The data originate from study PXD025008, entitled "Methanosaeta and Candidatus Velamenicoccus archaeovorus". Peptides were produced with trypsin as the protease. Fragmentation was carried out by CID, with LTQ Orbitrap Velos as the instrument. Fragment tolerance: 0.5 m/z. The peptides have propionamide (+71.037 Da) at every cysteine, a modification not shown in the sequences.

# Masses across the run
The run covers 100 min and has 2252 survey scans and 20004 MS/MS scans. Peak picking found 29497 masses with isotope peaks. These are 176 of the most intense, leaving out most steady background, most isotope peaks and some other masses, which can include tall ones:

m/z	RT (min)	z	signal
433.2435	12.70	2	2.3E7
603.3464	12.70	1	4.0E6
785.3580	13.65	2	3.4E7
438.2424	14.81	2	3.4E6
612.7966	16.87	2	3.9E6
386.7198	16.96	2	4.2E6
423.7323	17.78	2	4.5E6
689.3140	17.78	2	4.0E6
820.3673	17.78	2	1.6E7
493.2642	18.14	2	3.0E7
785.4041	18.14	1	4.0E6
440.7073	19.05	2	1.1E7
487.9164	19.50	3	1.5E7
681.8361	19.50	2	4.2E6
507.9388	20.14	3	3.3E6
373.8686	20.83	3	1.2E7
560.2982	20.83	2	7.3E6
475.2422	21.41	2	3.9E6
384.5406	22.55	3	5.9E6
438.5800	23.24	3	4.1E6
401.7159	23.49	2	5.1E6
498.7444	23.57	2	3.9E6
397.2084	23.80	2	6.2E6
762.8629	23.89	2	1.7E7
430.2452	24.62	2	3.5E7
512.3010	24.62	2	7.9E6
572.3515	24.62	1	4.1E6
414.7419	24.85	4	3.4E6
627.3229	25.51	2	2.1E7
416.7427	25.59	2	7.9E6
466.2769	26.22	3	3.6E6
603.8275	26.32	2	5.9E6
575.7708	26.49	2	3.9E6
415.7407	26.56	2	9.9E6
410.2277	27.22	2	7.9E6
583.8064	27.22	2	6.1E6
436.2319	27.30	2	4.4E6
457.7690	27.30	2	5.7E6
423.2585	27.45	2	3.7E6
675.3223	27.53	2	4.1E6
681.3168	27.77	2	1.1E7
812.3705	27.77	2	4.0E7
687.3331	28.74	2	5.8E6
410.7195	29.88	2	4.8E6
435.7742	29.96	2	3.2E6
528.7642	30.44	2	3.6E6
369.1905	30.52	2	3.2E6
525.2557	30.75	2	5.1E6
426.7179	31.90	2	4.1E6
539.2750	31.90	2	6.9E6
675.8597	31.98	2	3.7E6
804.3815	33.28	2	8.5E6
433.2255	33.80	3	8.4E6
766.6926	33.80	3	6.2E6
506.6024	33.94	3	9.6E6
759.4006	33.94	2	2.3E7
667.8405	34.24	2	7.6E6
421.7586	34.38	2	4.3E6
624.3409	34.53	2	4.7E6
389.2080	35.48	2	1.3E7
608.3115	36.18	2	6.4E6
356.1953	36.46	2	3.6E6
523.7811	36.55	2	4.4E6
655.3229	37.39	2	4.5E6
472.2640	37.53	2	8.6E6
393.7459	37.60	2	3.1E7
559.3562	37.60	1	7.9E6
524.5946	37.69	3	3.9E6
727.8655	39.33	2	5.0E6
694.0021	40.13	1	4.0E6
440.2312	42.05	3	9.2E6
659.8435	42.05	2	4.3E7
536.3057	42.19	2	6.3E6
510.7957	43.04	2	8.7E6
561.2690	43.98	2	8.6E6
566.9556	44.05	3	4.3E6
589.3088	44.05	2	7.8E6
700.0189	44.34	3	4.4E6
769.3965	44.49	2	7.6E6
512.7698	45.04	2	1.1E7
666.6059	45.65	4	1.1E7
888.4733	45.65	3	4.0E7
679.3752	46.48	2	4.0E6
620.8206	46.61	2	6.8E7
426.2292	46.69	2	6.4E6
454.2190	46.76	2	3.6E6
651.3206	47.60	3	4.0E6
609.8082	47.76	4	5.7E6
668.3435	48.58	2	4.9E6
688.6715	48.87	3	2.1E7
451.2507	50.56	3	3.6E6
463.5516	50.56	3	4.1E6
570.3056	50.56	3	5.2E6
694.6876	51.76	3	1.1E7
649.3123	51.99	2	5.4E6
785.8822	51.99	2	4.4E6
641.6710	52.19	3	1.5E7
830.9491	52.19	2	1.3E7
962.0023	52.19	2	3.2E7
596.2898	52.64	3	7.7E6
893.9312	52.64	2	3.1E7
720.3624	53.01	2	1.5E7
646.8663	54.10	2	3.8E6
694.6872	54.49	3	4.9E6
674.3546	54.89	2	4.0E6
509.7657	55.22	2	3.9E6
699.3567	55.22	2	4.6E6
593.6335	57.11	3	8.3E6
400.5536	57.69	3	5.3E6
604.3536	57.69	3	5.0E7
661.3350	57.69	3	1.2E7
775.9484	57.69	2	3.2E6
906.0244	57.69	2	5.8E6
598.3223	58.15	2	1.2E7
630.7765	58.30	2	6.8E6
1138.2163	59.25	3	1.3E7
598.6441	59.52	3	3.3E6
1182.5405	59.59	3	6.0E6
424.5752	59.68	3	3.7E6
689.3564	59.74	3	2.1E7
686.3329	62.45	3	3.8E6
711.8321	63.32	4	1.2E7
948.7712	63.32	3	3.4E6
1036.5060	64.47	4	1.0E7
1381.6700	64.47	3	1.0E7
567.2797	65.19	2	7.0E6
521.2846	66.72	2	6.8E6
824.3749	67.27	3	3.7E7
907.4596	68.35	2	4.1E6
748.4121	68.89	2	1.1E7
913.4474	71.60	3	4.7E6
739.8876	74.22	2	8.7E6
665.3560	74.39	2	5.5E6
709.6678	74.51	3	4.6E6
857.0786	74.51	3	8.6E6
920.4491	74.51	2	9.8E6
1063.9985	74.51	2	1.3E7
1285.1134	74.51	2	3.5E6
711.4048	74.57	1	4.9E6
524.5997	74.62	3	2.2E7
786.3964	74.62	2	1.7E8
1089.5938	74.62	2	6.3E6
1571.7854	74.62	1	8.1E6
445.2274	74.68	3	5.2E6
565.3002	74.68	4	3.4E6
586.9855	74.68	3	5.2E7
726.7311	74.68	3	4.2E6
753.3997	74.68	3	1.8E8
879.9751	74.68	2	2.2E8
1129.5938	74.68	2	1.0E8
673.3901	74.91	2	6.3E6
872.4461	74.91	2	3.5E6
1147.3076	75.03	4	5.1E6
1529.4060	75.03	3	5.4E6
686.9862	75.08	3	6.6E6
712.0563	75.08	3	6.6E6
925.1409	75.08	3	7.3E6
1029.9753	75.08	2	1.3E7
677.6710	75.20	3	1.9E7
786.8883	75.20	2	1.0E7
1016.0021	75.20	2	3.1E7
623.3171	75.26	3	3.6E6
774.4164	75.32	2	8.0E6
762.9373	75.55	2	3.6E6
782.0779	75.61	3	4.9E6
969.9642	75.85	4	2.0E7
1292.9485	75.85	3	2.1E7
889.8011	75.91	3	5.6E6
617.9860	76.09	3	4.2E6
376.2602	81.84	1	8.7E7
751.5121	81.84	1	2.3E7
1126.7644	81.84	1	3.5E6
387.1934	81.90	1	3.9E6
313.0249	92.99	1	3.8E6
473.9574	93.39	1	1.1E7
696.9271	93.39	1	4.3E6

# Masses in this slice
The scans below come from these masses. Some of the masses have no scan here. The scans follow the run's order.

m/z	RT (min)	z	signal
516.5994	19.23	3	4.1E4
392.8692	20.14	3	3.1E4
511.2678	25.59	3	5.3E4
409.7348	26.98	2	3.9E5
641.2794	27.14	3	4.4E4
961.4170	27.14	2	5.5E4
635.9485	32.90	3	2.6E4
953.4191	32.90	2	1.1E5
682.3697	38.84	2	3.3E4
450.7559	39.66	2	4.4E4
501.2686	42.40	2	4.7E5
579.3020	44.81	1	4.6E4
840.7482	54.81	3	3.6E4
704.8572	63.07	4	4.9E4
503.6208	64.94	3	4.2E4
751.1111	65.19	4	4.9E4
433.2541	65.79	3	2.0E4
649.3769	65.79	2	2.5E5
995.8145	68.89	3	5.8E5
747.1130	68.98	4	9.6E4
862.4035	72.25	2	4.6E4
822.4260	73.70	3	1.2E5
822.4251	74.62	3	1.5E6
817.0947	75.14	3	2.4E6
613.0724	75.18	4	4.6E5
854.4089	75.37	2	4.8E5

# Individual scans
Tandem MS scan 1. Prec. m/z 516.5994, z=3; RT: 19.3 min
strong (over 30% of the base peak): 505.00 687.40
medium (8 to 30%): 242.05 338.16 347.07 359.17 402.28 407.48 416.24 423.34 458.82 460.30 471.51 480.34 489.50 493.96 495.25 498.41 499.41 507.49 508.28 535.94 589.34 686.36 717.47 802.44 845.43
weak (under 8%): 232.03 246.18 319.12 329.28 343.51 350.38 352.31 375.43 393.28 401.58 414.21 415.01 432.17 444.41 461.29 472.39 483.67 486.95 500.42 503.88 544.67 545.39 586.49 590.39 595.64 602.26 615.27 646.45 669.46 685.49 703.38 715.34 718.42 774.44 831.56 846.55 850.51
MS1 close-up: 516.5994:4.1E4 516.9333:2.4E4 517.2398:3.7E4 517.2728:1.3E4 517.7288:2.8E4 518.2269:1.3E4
Marked peaks:
y2	246.18
y4	460.30
y5	589.34
y6	717.47
y7	845.43
y7++	423.34
y8++	458.82
y11++	646.45
b6	703.38
b6++	352.31
b7++	416.24
b8++	480.34
b12++	687.40
b5-NH3	615.27
b6-NH3	686.36
b9-H2O++	535.94
y3 or y6++	359.17
y4 iso1	461.29
y5 iso1	590.39
y6 iso1	718.42
y7 iso1	846.55
Match: QKDM(+15.99)IAQQETIAR - 0.99

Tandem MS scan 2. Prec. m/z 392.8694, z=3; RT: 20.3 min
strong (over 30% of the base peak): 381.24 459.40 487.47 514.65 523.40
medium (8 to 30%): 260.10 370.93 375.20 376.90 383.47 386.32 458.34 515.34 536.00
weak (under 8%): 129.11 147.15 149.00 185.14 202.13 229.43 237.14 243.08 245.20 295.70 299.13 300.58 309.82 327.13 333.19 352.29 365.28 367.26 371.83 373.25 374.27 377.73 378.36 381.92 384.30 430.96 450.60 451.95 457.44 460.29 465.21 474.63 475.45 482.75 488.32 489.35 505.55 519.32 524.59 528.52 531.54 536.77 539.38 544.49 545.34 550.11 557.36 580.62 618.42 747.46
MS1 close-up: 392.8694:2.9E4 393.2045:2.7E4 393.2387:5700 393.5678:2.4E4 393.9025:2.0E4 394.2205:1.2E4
Marked peaks:
y1	147.15
y5	618.42
y6	747.46
y8++	459.40
y9++	523.40
b2	260.10
b3-H2O	299.13
Match: MQGLEEDKVK - 0.99

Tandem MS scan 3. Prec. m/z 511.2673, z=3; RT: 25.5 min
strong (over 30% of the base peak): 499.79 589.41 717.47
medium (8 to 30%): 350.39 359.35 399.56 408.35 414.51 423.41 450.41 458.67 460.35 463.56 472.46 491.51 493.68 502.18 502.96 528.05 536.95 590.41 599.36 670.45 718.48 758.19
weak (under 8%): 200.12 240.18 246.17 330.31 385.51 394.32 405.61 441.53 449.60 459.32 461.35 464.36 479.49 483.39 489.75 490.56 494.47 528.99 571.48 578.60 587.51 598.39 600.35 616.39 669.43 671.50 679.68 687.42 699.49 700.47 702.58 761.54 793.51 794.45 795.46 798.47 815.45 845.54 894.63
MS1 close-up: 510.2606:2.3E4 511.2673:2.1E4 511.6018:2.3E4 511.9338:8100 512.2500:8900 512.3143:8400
Compared with scan 1, this peptide measures about 16.00 Da lighter. Shared peaks include scan 1's y2, y4, y5, y6, y7, y7++ and y8++. Moved by the same mass, divided by the ion's charge: scan 1's b6 to 687.42, b7++ to 408.35, b8++ to 472.46.
Marked peaks:
y2	246.17
y3	359.35
y4	460.35
y5	589.41
y6	717.47
y7	845.54
y7++	423.41
y8++	458.67
y12++	702.58
b5	616.39
b6	687.42
b7	815.45
b7++	408.35
b8++	472.46
b9++	536.95
b10++	587.51
y6-H2O	699.49
y6-NH3	700.47
y6-H2O++	350.39
y7-H2O++	414.51
b2-NH3	240.18
b5-H2O	598.39
b5-NH3	599.36
b6-H2O	669.43
b7-NH3	798.47
b9-H2O++	528.05
y4 iso1	461.35
y5 iso1	590.41
b5-NH3 iso1	600.35
y6 iso1	718.48
Match: QKDMIAQQETIAR - 0.99

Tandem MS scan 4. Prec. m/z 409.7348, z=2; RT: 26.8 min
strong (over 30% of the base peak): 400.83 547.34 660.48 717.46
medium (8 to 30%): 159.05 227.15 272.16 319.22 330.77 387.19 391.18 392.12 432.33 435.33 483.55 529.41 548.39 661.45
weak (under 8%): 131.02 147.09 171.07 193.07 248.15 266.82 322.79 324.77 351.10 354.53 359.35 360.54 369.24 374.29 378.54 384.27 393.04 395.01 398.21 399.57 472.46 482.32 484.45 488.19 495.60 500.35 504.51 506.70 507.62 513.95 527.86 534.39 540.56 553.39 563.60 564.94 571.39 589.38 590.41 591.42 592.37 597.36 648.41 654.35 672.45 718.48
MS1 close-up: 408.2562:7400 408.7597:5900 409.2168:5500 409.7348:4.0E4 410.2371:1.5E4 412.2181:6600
Marked peaks:
y1	147.09
y2	248.15
y3	319.22
y4	432.33
y5	547.34
y6	660.48
y6++	330.77
y7	717.46
b2	159.05
b3	272.16
b4	387.19
b5	500.35
b6	571.39
b7	672.45
y5-H2O	529.41
b4-H2O	369.24
b5-H2O	482.32
b6-H2O	553.39
b7-H2O	654.35
a2	131.02
precursor-H2O++	400.83
y5 iso1	548.39
y6 iso1	661.45
y7 iso1	718.48
Match: TGLDLATK - 0.99

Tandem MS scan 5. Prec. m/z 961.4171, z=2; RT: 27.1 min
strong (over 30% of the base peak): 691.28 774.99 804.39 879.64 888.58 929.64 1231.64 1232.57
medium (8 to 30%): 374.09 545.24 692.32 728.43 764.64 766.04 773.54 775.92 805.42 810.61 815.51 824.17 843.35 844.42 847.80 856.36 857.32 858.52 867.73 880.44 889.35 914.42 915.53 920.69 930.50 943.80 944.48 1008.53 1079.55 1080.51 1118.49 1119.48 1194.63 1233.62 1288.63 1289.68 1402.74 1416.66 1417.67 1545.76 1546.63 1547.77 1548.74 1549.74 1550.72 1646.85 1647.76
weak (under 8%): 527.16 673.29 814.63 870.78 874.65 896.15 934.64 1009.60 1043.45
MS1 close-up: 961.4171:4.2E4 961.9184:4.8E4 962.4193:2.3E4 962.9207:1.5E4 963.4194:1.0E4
Marked peaks:
y6	691.28
y7	804.39
y9	1008.53
y10	1079.55
y11	1194.63
y14	1548.74
y14++	774.99
y15++	810.61
y18++	896.15
b5	374.09
b8	728.43
b9	843.35
b10	914.42
b12	1118.49
b13	1231.64
b14	1288.63
b15	1416.66
b16	1545.76
b16++	773.54
b17	1646.85
b18++	888.58
y6-H2O	673.29
y14-H2O++	766.04
y17-H2O++	858.52
y6 iso1	692.32
y7 iso1	805.42
b9 iso1	844.42
b10 iso1	915.53
y9 iso1	1009.60
y10 iso1	1080.51
b12 iso1	1119.48
b13 iso1	1232.57
b15 iso1	1417.67
b16 iso1	1546.63
y14 iso1	1549.74
b17 iso1	1647.76
Match: MGGGAPKEDAGM(+15.99)IGQETEQ - 0.99

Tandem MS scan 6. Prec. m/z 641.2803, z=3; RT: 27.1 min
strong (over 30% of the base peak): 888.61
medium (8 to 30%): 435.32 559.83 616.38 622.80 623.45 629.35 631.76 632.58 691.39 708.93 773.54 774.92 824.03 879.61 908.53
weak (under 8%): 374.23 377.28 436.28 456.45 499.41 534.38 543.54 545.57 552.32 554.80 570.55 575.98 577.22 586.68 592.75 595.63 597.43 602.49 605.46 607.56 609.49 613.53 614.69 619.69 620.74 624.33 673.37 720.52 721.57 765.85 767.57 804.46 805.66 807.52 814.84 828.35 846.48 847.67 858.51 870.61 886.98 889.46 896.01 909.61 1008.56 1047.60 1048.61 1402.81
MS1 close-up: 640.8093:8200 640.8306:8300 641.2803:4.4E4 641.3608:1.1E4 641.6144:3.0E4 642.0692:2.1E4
The same neutral mass as scan 5, in a different charge state and at about the same time. Shared peaks include that scan's b5, b16++, b18++, y6, y7, y9, y14++ and y18++.
Marked peaks:
y3	377.28
y6	691.39
y7	804.46
y9	1008.56
y14++	774.92
y18++	896.01
b5	374.23
b12++	559.83
b13++	616.38
b15++	708.93
b16++	773.54
b17++	824.03
b18++	888.61
y6-H2O	673.37
b18-H2O++	879.61
Match: MGGGAPKEDAGM(+15.99)IGQETEQ - 0.98

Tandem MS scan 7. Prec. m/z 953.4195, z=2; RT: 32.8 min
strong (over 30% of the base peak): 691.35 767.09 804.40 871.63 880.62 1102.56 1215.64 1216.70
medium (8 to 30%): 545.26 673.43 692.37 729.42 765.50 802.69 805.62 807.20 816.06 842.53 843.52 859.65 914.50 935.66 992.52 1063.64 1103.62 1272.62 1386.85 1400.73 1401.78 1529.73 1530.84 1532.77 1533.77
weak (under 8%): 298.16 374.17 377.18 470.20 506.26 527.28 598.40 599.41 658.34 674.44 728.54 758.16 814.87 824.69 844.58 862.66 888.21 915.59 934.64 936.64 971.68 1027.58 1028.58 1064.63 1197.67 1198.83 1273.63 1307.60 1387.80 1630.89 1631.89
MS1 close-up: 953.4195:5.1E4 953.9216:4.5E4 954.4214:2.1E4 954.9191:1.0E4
Relative to scan 6, this peptide measures about 15.99 Da lighter. The peaks in common include that scan's b5, y3, y6 and y7. Moved by the same mass, divided by the ion's charge: that scan's b16++ to 765.50, b17++ to 816.06, b18++ to 880.62, y9 to 992.52, y14++ to 767.09.
Marked peaks:
y3	377.18
y4	506.26
y6	691.35
y7	804.40
y8	935.66
y9	992.52
y10	1063.64
y12	1307.60
y14	1532.77
y14++	767.09
y15++	802.69
y17++	859.65
y18++	888.21
b5	374.17
b7	599.41
b8	728.54
b9	843.52
b10	914.50
b11	971.68
b12	1102.56
b13	1215.64
b14	1272.62
b15	1400.73
b16	1529.73
b16++	765.50
b17	1630.89
b17++	816.06
b18++	880.62
y6-H2O	673.43
b13-H2O	1197.67
b18-H2O++	871.63
y6 iso1	692.37
b9 iso1	844.58
b10 iso1	915.59
y8 iso1	936.64
y10 iso1	1064.63
b12 iso1	1103.62
b13-H2O iso1	1198.83
b13 iso1	1216.70
b14 iso1	1273.63
b15 iso1	1401.78
b16 iso1	1530.84
y14 iso1	1533.77
b17 iso1	1631.89
Match: MGGGAPKEDAGMIGQETEQ - 0.99

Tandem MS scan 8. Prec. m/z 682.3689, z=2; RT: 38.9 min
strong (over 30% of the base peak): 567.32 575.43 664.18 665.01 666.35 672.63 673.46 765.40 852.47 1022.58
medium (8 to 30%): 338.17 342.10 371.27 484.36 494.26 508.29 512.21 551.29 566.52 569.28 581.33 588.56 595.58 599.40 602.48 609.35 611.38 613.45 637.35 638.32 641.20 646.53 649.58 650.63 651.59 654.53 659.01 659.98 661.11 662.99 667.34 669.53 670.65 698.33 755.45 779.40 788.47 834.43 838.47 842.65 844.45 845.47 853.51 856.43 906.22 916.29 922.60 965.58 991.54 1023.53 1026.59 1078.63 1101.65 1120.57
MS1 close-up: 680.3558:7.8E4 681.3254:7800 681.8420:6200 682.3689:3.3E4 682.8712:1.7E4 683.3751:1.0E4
Marked peaks:
y2	338.17
y4	508.29
y5	609.35
y6	666.35
y7	765.40
y8	852.47
y9	965.58
y10	1022.58
y13++	611.38
b5	342.10
b7	512.21
b8	599.40
b9	698.33
b10	755.45
b11	856.43
b13	1026.59
y8-H2O	834.43
b7-H2O	494.26
b8-H2O	581.33
b11-H2O	838.47
a6	371.27
precursor-H2O++	673.46
y6 iso1	667.34
y8 iso1	853.51
y10 iso1	1023.53
Match: AAAGAGLSVGTGIYR - 0.99

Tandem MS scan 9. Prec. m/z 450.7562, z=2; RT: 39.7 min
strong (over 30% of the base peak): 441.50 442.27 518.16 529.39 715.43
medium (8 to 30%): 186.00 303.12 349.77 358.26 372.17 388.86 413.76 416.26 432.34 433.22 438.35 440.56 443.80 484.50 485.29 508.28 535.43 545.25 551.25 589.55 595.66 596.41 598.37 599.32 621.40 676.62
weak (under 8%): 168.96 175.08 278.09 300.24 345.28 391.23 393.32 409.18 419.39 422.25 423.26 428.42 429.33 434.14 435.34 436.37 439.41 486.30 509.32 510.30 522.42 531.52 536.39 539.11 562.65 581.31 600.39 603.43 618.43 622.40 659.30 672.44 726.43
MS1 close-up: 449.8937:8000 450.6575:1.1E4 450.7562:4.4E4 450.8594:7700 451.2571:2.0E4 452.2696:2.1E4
Marked peaks:
y1	175.08
y3	303.12
y4	416.26
y5	529.39
y6	715.43
y6++	358.26
y7++	422.25
b2	186.00
b3	372.17
b4	485.29
b5	598.37
b7	726.43
b5-NH3	581.31
precursor-H2O++	441.50
b4 iso1	486.30
Match: GQWIIGAR - 0.99

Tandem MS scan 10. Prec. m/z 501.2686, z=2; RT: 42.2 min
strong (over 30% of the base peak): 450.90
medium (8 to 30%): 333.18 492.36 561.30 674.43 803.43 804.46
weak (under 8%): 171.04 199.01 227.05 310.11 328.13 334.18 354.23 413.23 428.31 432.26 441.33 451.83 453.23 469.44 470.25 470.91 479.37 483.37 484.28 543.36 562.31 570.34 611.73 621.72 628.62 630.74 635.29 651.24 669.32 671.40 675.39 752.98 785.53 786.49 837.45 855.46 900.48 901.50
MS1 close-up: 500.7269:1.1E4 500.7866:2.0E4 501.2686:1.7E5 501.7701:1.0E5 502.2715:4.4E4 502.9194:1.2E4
Marked peaks:
y2	333.18
y3	432.26
y4	561.30
y5	674.43
y6	803.43
y7	900.48
y7++	450.90
b2	199.01
b3	328.13
b4	441.33
b5	570.34
b6	669.32
b7	855.46
y6-H2O	785.53
b7-H2O	837.45
a2	171.04
precursor-H2O++	492.36
y4 iso1	562.31
y5 iso1	675.39
y6 iso1	804.46
y7 iso1	901.50
Match: TPEIEVWK - 0.99

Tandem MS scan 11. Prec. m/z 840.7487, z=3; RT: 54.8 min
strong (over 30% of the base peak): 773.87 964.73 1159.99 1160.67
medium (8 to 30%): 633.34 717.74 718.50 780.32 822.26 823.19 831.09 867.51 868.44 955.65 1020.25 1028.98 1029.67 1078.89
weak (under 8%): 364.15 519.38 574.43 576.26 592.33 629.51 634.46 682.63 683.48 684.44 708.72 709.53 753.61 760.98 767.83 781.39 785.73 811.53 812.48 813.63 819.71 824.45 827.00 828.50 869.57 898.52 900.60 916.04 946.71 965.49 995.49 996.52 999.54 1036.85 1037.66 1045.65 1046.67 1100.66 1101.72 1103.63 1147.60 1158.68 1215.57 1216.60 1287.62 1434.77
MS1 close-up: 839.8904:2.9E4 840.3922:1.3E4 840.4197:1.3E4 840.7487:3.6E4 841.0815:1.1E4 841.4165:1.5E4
Marked peaks:
y5	519.38
y8	898.52
y9	999.54
y10	1100.66
y11	1215.57
y16++	916.04
y17++	964.73
y18++	1028.98
y19++	1078.89
y20++	1159.99
y20+++	773.87
b3	364.15
b5	592.33
b13++	760.98
y17-H2O++	955.65
y18-H2O++	1020.25
y10 iso1	1101.72
y11 iso1	1216.60
Match: TVYVEPFINKIN(+0.98)TTSEYAEGSR with an M+1 precursor - 0.75; else TVYVEPFIN(+0.98)KINTTSEYAEGSR with an M+1 precursor - 0.15

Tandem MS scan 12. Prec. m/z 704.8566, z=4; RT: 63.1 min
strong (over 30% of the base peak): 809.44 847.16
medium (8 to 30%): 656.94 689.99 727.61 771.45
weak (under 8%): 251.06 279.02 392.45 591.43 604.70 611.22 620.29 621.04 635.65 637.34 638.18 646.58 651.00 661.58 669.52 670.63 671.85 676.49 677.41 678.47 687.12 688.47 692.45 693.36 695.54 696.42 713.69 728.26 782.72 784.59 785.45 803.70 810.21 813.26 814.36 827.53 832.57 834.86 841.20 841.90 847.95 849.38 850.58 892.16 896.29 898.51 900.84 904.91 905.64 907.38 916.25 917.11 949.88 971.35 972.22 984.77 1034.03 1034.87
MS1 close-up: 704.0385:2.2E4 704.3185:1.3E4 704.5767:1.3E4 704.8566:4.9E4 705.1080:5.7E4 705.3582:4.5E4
Marked peaks:
y16++	916.25
y17++	984.77
y17+++	656.94
y18+++	689.99
y19+++	727.61
y20+++	771.45
y21+++	809.44
y22+++	847.16
b2	279.02
b5	637.34
a2	251.06
Match: DYINMIVHPAVTDEGTLIENRYPR - 0.90

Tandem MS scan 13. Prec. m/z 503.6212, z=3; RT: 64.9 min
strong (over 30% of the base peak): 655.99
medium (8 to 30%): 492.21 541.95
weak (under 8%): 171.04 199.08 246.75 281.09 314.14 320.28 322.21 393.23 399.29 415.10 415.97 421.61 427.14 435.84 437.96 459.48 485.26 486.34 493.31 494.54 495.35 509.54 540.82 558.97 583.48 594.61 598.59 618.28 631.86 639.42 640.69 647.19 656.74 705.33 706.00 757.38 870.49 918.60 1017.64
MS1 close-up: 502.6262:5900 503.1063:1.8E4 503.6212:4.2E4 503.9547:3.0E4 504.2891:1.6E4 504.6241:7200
Marked peaks:
y3	393.23
y4	492.21
y5	639.42
y9++	541.95
y10++	598.59
y11++	655.99
y12++	705.33
b2	199.08
b8	870.49
b10++	558.97
a2	171.04
a5	486.34
y4 iso1	493.31
Match: VVDISDKLFVAFR - 0.99

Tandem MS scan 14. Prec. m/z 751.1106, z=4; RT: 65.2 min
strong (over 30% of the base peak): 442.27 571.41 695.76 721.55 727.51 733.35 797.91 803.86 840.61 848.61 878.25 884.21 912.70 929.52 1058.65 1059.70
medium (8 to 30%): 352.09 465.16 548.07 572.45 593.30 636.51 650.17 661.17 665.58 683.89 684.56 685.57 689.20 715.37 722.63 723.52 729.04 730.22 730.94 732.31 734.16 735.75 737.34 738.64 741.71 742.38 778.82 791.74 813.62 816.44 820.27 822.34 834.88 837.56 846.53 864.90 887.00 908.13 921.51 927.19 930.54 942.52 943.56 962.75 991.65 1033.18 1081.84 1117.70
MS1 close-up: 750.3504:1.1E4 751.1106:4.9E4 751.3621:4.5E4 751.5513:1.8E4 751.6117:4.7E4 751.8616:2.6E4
Marked peaks:
y15++	820.27
y16++	848.61
y18++	912.70
y20++	991.65
y22+++	727.51
b3	352.09
b4	465.16
b5	593.30
b6	650.17
b8	822.34
b18++ or y25+++	803.86
y17++ or y27+++	884.21
b21++ or y19++	962.75
Match: GFM(+15.99)IQGGDPTGTGAGGVSIFGKPFEDEVSK - 0.90

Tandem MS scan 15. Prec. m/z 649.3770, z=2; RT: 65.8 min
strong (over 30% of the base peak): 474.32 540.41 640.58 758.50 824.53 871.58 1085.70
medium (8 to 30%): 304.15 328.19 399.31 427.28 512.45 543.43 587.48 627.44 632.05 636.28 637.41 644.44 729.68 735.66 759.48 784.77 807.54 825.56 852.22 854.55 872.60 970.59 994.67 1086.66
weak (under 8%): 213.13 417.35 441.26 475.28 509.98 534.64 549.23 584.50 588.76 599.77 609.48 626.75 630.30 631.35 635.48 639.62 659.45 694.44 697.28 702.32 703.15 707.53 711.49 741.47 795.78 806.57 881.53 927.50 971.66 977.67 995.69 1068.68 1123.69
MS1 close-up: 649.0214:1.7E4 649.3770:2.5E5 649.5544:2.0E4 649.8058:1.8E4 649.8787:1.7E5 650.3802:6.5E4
Marked peaks:
y2	304.15
y3	417.35
y4	474.32
y5	587.48
y6	644.44
y7	758.50
y8	871.58
y9	970.59
y10	1085.70
y10++	543.43
b2	213.13
b3	328.19
b4	427.28
b5	540.41
b7	711.49
b8	824.53
b9	881.53
b10	994.67
b11	1123.69
y6-NH3	627.44
y7-NH3	741.47
y8-NH3	854.55
y10-NH3	1068.68
b6-NH3	637.41
b7-NH3	694.44
b8-H2O	806.57
b8-NH3	807.54
b10-NH3	977.67
a5	512.45
a4 or y3-H2O	399.31
precursor-H2O++	640.58
y4 iso1	475.28
y7 iso1	759.48
b8 iso1	825.56
y8 iso1	872.60
y9 iso1	971.66
b10 iso1	995.69
y10 iso1	1086.66
Match: VLDVLNGLGIER - 0.99

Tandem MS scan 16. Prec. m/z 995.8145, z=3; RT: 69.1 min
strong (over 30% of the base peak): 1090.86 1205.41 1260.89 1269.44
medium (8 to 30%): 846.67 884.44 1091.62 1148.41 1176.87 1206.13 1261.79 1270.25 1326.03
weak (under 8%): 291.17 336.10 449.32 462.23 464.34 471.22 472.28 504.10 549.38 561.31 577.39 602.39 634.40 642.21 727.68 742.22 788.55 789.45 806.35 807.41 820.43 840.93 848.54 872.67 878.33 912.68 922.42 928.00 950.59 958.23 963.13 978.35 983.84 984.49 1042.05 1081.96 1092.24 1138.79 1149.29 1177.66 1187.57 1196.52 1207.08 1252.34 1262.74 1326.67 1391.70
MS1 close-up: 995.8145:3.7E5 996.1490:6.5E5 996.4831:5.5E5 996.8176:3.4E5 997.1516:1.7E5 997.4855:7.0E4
Relative to scan 14, this peptide measures about 15.99 Da lighter. The peaks in common include scan 14's y18++. Moved by the same mass: scan 14's b3 to 336.10, b8 to 806.35.
Marked peaks:
y8	950.59
y18++	912.68
y22++	1090.86
y23++	1148.41
y24++	1176.87
y26++	1269.44
y26+++	846.67
y27++	1326.03
y28+++	928.00
b3	336.10
b8	806.35
y27+++ or y17++	884.44
y25++ or b25++	1205.41
b8 iso1	807.41
Match: GFMIQGGDPTGTGAGGVSIFGKPFEDEVSK - 0.99

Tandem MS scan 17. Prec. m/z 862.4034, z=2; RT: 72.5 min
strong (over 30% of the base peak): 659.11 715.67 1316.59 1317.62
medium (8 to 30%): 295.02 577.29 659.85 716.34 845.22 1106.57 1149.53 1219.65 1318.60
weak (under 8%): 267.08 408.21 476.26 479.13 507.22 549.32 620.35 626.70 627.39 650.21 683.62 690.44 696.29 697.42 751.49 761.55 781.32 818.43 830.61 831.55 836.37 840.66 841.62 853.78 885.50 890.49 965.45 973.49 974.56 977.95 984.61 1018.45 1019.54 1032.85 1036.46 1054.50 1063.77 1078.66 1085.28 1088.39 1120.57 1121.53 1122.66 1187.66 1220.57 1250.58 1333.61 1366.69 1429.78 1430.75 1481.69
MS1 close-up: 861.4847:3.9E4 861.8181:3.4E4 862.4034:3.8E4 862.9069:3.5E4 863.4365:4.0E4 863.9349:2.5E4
Marked peaks:
y5	549.32
y6	696.29
y8	973.49
y9	1120.57
y10	1219.65
y11	1316.59
y11++	659.11
y12++	715.67
b2	295.02
b3	408.21
b12-H2O	1430.75
a2	267.08
y10 iso1	1220.57
Match: FFLPVM(+15.99)NYFSDAEK - 0.98

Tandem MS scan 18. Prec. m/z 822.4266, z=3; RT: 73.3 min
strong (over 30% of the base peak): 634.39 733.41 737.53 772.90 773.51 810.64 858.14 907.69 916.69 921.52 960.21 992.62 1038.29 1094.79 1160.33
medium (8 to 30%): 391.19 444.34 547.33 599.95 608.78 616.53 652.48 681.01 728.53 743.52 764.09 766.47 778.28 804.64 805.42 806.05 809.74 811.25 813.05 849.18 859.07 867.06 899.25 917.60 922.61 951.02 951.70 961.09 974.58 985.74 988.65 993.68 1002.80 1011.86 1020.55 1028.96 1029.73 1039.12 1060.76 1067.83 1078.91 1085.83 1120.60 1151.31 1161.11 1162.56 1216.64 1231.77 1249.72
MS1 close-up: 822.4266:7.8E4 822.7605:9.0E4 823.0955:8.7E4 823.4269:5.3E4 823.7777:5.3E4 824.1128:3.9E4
Marked peaks:
y3	391.19
y5	547.33
y6	634.39
y7	733.41
y9	921.52
y10	992.62
y13	1249.72
y20++	1011.86
b4	444.34
b11	1216.64
b11++	608.78
b12++	652.48
b13++	681.01
b14++	737.53
b15++	772.90
b17++	867.06
b18++	916.69
b19++	960.21
b20++	988.65
b21++	1038.29
b22++	1094.79
b23++	1160.33
y10-H2O	974.58
b14-H2O++	728.53
b17-H2O++	858.14
b18-H2O++	907.69
b19-H2O++	951.02
y9 iso1	922.61
y10 iso1	993.68
Match: DSKIPETM(+15.99)NAISGLATSVSGVLMK - 0.99

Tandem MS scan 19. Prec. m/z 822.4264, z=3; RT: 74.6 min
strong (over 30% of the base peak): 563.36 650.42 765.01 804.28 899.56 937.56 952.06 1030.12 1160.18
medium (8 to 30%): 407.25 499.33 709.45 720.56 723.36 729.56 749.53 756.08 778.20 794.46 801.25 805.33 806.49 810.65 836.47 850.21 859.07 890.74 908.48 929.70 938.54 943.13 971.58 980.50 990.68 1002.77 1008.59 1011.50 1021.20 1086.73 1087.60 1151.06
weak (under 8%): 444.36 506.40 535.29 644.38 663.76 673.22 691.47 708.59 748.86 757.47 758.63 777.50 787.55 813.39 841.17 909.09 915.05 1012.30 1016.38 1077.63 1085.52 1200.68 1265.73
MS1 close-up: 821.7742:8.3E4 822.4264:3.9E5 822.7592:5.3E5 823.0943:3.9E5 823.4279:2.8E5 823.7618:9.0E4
The same precursor as scan 18. A modification may sit on another residue here, which would move the fragments between the two sites. The peaks in common include that scan's b4, b23++ and y20++.
Marked peaks:
y3	407.25
y4	506.40
y5	563.36
y6	650.42
y7	749.53
y8	836.47
y9	937.56
y10	1008.59
y13	1265.73
y20++	1011.50
b4	444.36
b9	1016.38
b11	1200.68
b12++	644.38
b14++	729.56
b15++	765.01
b17++	859.07
b18++	908.48
b19++	952.06
b20++	980.50
b21++	1030.12
b22++	1086.73
b23++	1160.18
y20-H2O++	1002.77
b14-H2O++	720.56
b15-H2O++	756.08
b17-H2O++	850.21
b18-H2O++	899.56
b19-H2O++	943.13
b20-H2O++	971.58
b21-H2O++	1021.20
b22-H2O++	1077.63
y9 iso1	938.54
Match: DSKIPETMNAISGLATSVSGVLM(+15.99)K - 0.99

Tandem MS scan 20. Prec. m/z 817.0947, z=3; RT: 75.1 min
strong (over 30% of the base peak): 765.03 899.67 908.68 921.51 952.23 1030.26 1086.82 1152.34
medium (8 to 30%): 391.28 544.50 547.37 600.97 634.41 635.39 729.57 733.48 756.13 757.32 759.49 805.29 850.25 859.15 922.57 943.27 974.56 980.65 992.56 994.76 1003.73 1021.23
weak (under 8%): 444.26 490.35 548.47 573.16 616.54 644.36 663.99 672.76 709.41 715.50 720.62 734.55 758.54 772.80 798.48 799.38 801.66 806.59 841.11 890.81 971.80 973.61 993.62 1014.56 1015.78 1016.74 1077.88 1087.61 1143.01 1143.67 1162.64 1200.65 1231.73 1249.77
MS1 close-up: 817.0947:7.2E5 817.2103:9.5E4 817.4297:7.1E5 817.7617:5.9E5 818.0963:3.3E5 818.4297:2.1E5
Against scan 19, this peptide measures about 16.00 Da lighter. Shared peaks include that scan's b14++, b15++, b17++, b18++, b19++, b20++, b21++ and b22++. Moved by the same mass, divided by the ion's charge: that scan's b23++ to 1152.34, y3 to 391.28, y4 to 490.35, y5 to 547.37, y6 to 634.41.
Marked peaks:
y3	391.28
y4	490.35
y5	547.37
y6	634.41
y7	733.48
y9	921.51
y10	992.56
y12	1162.64
y13	1249.77
y20++	1003.73
b4	444.26
b10++	544.50
b11	1200.65
b11++	600.97
b12++	644.36
b14++	729.57
b15++	765.03
b17++	859.15
b18++	908.68
b19++	952.23
b20++	980.65
b21++	1030.26
b22++	1086.82
b23++	1152.34
y7-H2O	715.50
y10-H2O	974.56
y13-H2O	1231.73
y20-H2O++	994.76
b15-H2O++	756.13
b18-H2O++	899.67
b21-H2O++	1021.23
y5 iso1	548.47
y6 iso1	635.39
y7 iso1	734.55
y9 iso1	922.57
y10 iso1	993.62
Match: DSKIPETMNAISGLATSVSGVLMK - 0.99

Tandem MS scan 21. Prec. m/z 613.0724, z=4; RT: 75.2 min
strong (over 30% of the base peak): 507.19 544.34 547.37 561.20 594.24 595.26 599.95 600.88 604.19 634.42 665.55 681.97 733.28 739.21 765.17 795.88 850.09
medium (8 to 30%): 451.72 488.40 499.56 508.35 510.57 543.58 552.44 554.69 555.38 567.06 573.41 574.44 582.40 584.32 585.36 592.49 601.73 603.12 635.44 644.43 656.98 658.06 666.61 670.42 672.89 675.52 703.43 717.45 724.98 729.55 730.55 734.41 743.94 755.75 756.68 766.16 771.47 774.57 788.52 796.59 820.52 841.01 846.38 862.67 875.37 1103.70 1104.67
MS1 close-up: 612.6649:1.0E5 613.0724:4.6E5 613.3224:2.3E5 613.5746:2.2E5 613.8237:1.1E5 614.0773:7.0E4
The same neutral mass as scan 20, at another charge and at about the same time. The peaks in common include scan 20's b10++, b12++, b14++, b15++, y5, y6 and y7.
Marked peaks:
y5	547.37
y6	634.42
y7	733.28
y8	820.52
y14++	681.97
y15++	717.45
y16++	774.57
b6	670.42
b7	771.47
b8++	451.72
b10++	544.34
b12++	644.43
b14++	729.55
b15++	765.17
b13++ or y14-H2O++	672.89
y6 iso1	635.44
y7 iso1	734.41
Match: DSKIPETMNAISGLATSVSGVLMK - 0.99

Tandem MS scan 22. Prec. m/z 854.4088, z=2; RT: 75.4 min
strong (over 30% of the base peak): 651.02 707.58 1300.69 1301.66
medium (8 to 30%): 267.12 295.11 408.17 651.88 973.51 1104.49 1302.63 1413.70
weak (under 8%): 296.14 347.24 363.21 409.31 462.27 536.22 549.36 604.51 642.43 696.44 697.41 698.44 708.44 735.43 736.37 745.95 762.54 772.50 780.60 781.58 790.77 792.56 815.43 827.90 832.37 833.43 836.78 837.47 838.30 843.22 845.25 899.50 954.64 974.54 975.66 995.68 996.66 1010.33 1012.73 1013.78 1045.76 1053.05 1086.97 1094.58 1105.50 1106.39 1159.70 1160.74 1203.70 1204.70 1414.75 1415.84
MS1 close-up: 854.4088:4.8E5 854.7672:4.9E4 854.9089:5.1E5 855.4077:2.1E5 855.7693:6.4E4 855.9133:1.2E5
Relative to scan 17, this peptide measures about 15.99 Da lighter. The peaks in common include that scan's b2, b3, y5, y6 and y8. Moved by the same mass, divided by the ion's charge: that scan's y9 to 1104.49, y10 to 1203.70, y11 to 1300.69, y11++ to 651.02, y12++ to 707.58.
Marked peaks:
y3	347.24
y4	462.27
y5	549.36
y6	696.44
y8	973.51
y9	1104.49
y10	1203.70
y11	1300.69
y11++	651.02
y12	1413.70
y12++	707.58
b2	295.11
b3	408.17
b5	604.51
b6	735.43
b8	1012.73
b7-NH3	832.37
a2	267.12
b3 iso1	409.31
y6 iso1	697.41
b6 iso1	736.37
y8 iso1	974.54
b8 iso1	1013.78
y9 iso1	1105.50
y11 iso1	1301.66
Match: FFLPVMNYFSDAEK - 0.99

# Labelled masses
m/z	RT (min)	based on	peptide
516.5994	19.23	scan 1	QKDM(+15.99)IAQQETIAR
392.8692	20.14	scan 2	MQGLEEDKVK
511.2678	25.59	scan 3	QKDMIAQQETIAR
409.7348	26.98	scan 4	TGLDLATK
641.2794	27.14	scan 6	MGGGAPKEDAGM(+15.99)IGQETEQ
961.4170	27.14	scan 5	MGGGAPKEDAGM(+15.99)IGQETEQ
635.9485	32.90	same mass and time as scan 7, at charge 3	MGGGAPKEDAGMIGQETEQ
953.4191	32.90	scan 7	MGGGAPKEDAGMIGQETEQ
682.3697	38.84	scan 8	AAAGAGLSVGTGIYR
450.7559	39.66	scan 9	GQWIIGAR
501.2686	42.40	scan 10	TPEIEVWK
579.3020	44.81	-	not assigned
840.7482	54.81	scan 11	TVYVEPFINKIN(+0.98)TTSEYAEGSR with an M+1 precursor (uncertain)
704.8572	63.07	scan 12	DYINMIVHPAVTDEGTLIENRYPR
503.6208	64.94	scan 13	VVDISDKLFVAFR
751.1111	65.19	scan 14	GFM(+15.99)IQGGDPTGTGAGGVSIFGKPFEDEVSK
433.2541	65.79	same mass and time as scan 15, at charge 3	VLDVLNGLGIER
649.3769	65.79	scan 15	VLDVLNGLGIER
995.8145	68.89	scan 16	GFMIQGGDPTGTGAGGVSIFGKPFEDEVSK
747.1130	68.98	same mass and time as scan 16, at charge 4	GFMIQGGDPTGTGAGGVSIFGKPFEDEVSK
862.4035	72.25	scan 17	FFLPVM(+15.99)NYFSDAEK
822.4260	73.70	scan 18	DSKIPETM(+15.99)NAISGLATSVSGVLMK
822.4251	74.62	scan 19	DSKIPETMNAISGLATSVSGVLM(+15.99)K
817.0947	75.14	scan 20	DSKIPETMNAISGLATSVSGVLMK
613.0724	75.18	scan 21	DSKIPETMNAISGLATSVSGVLMK
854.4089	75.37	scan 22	FFLPVMNYFSDAEK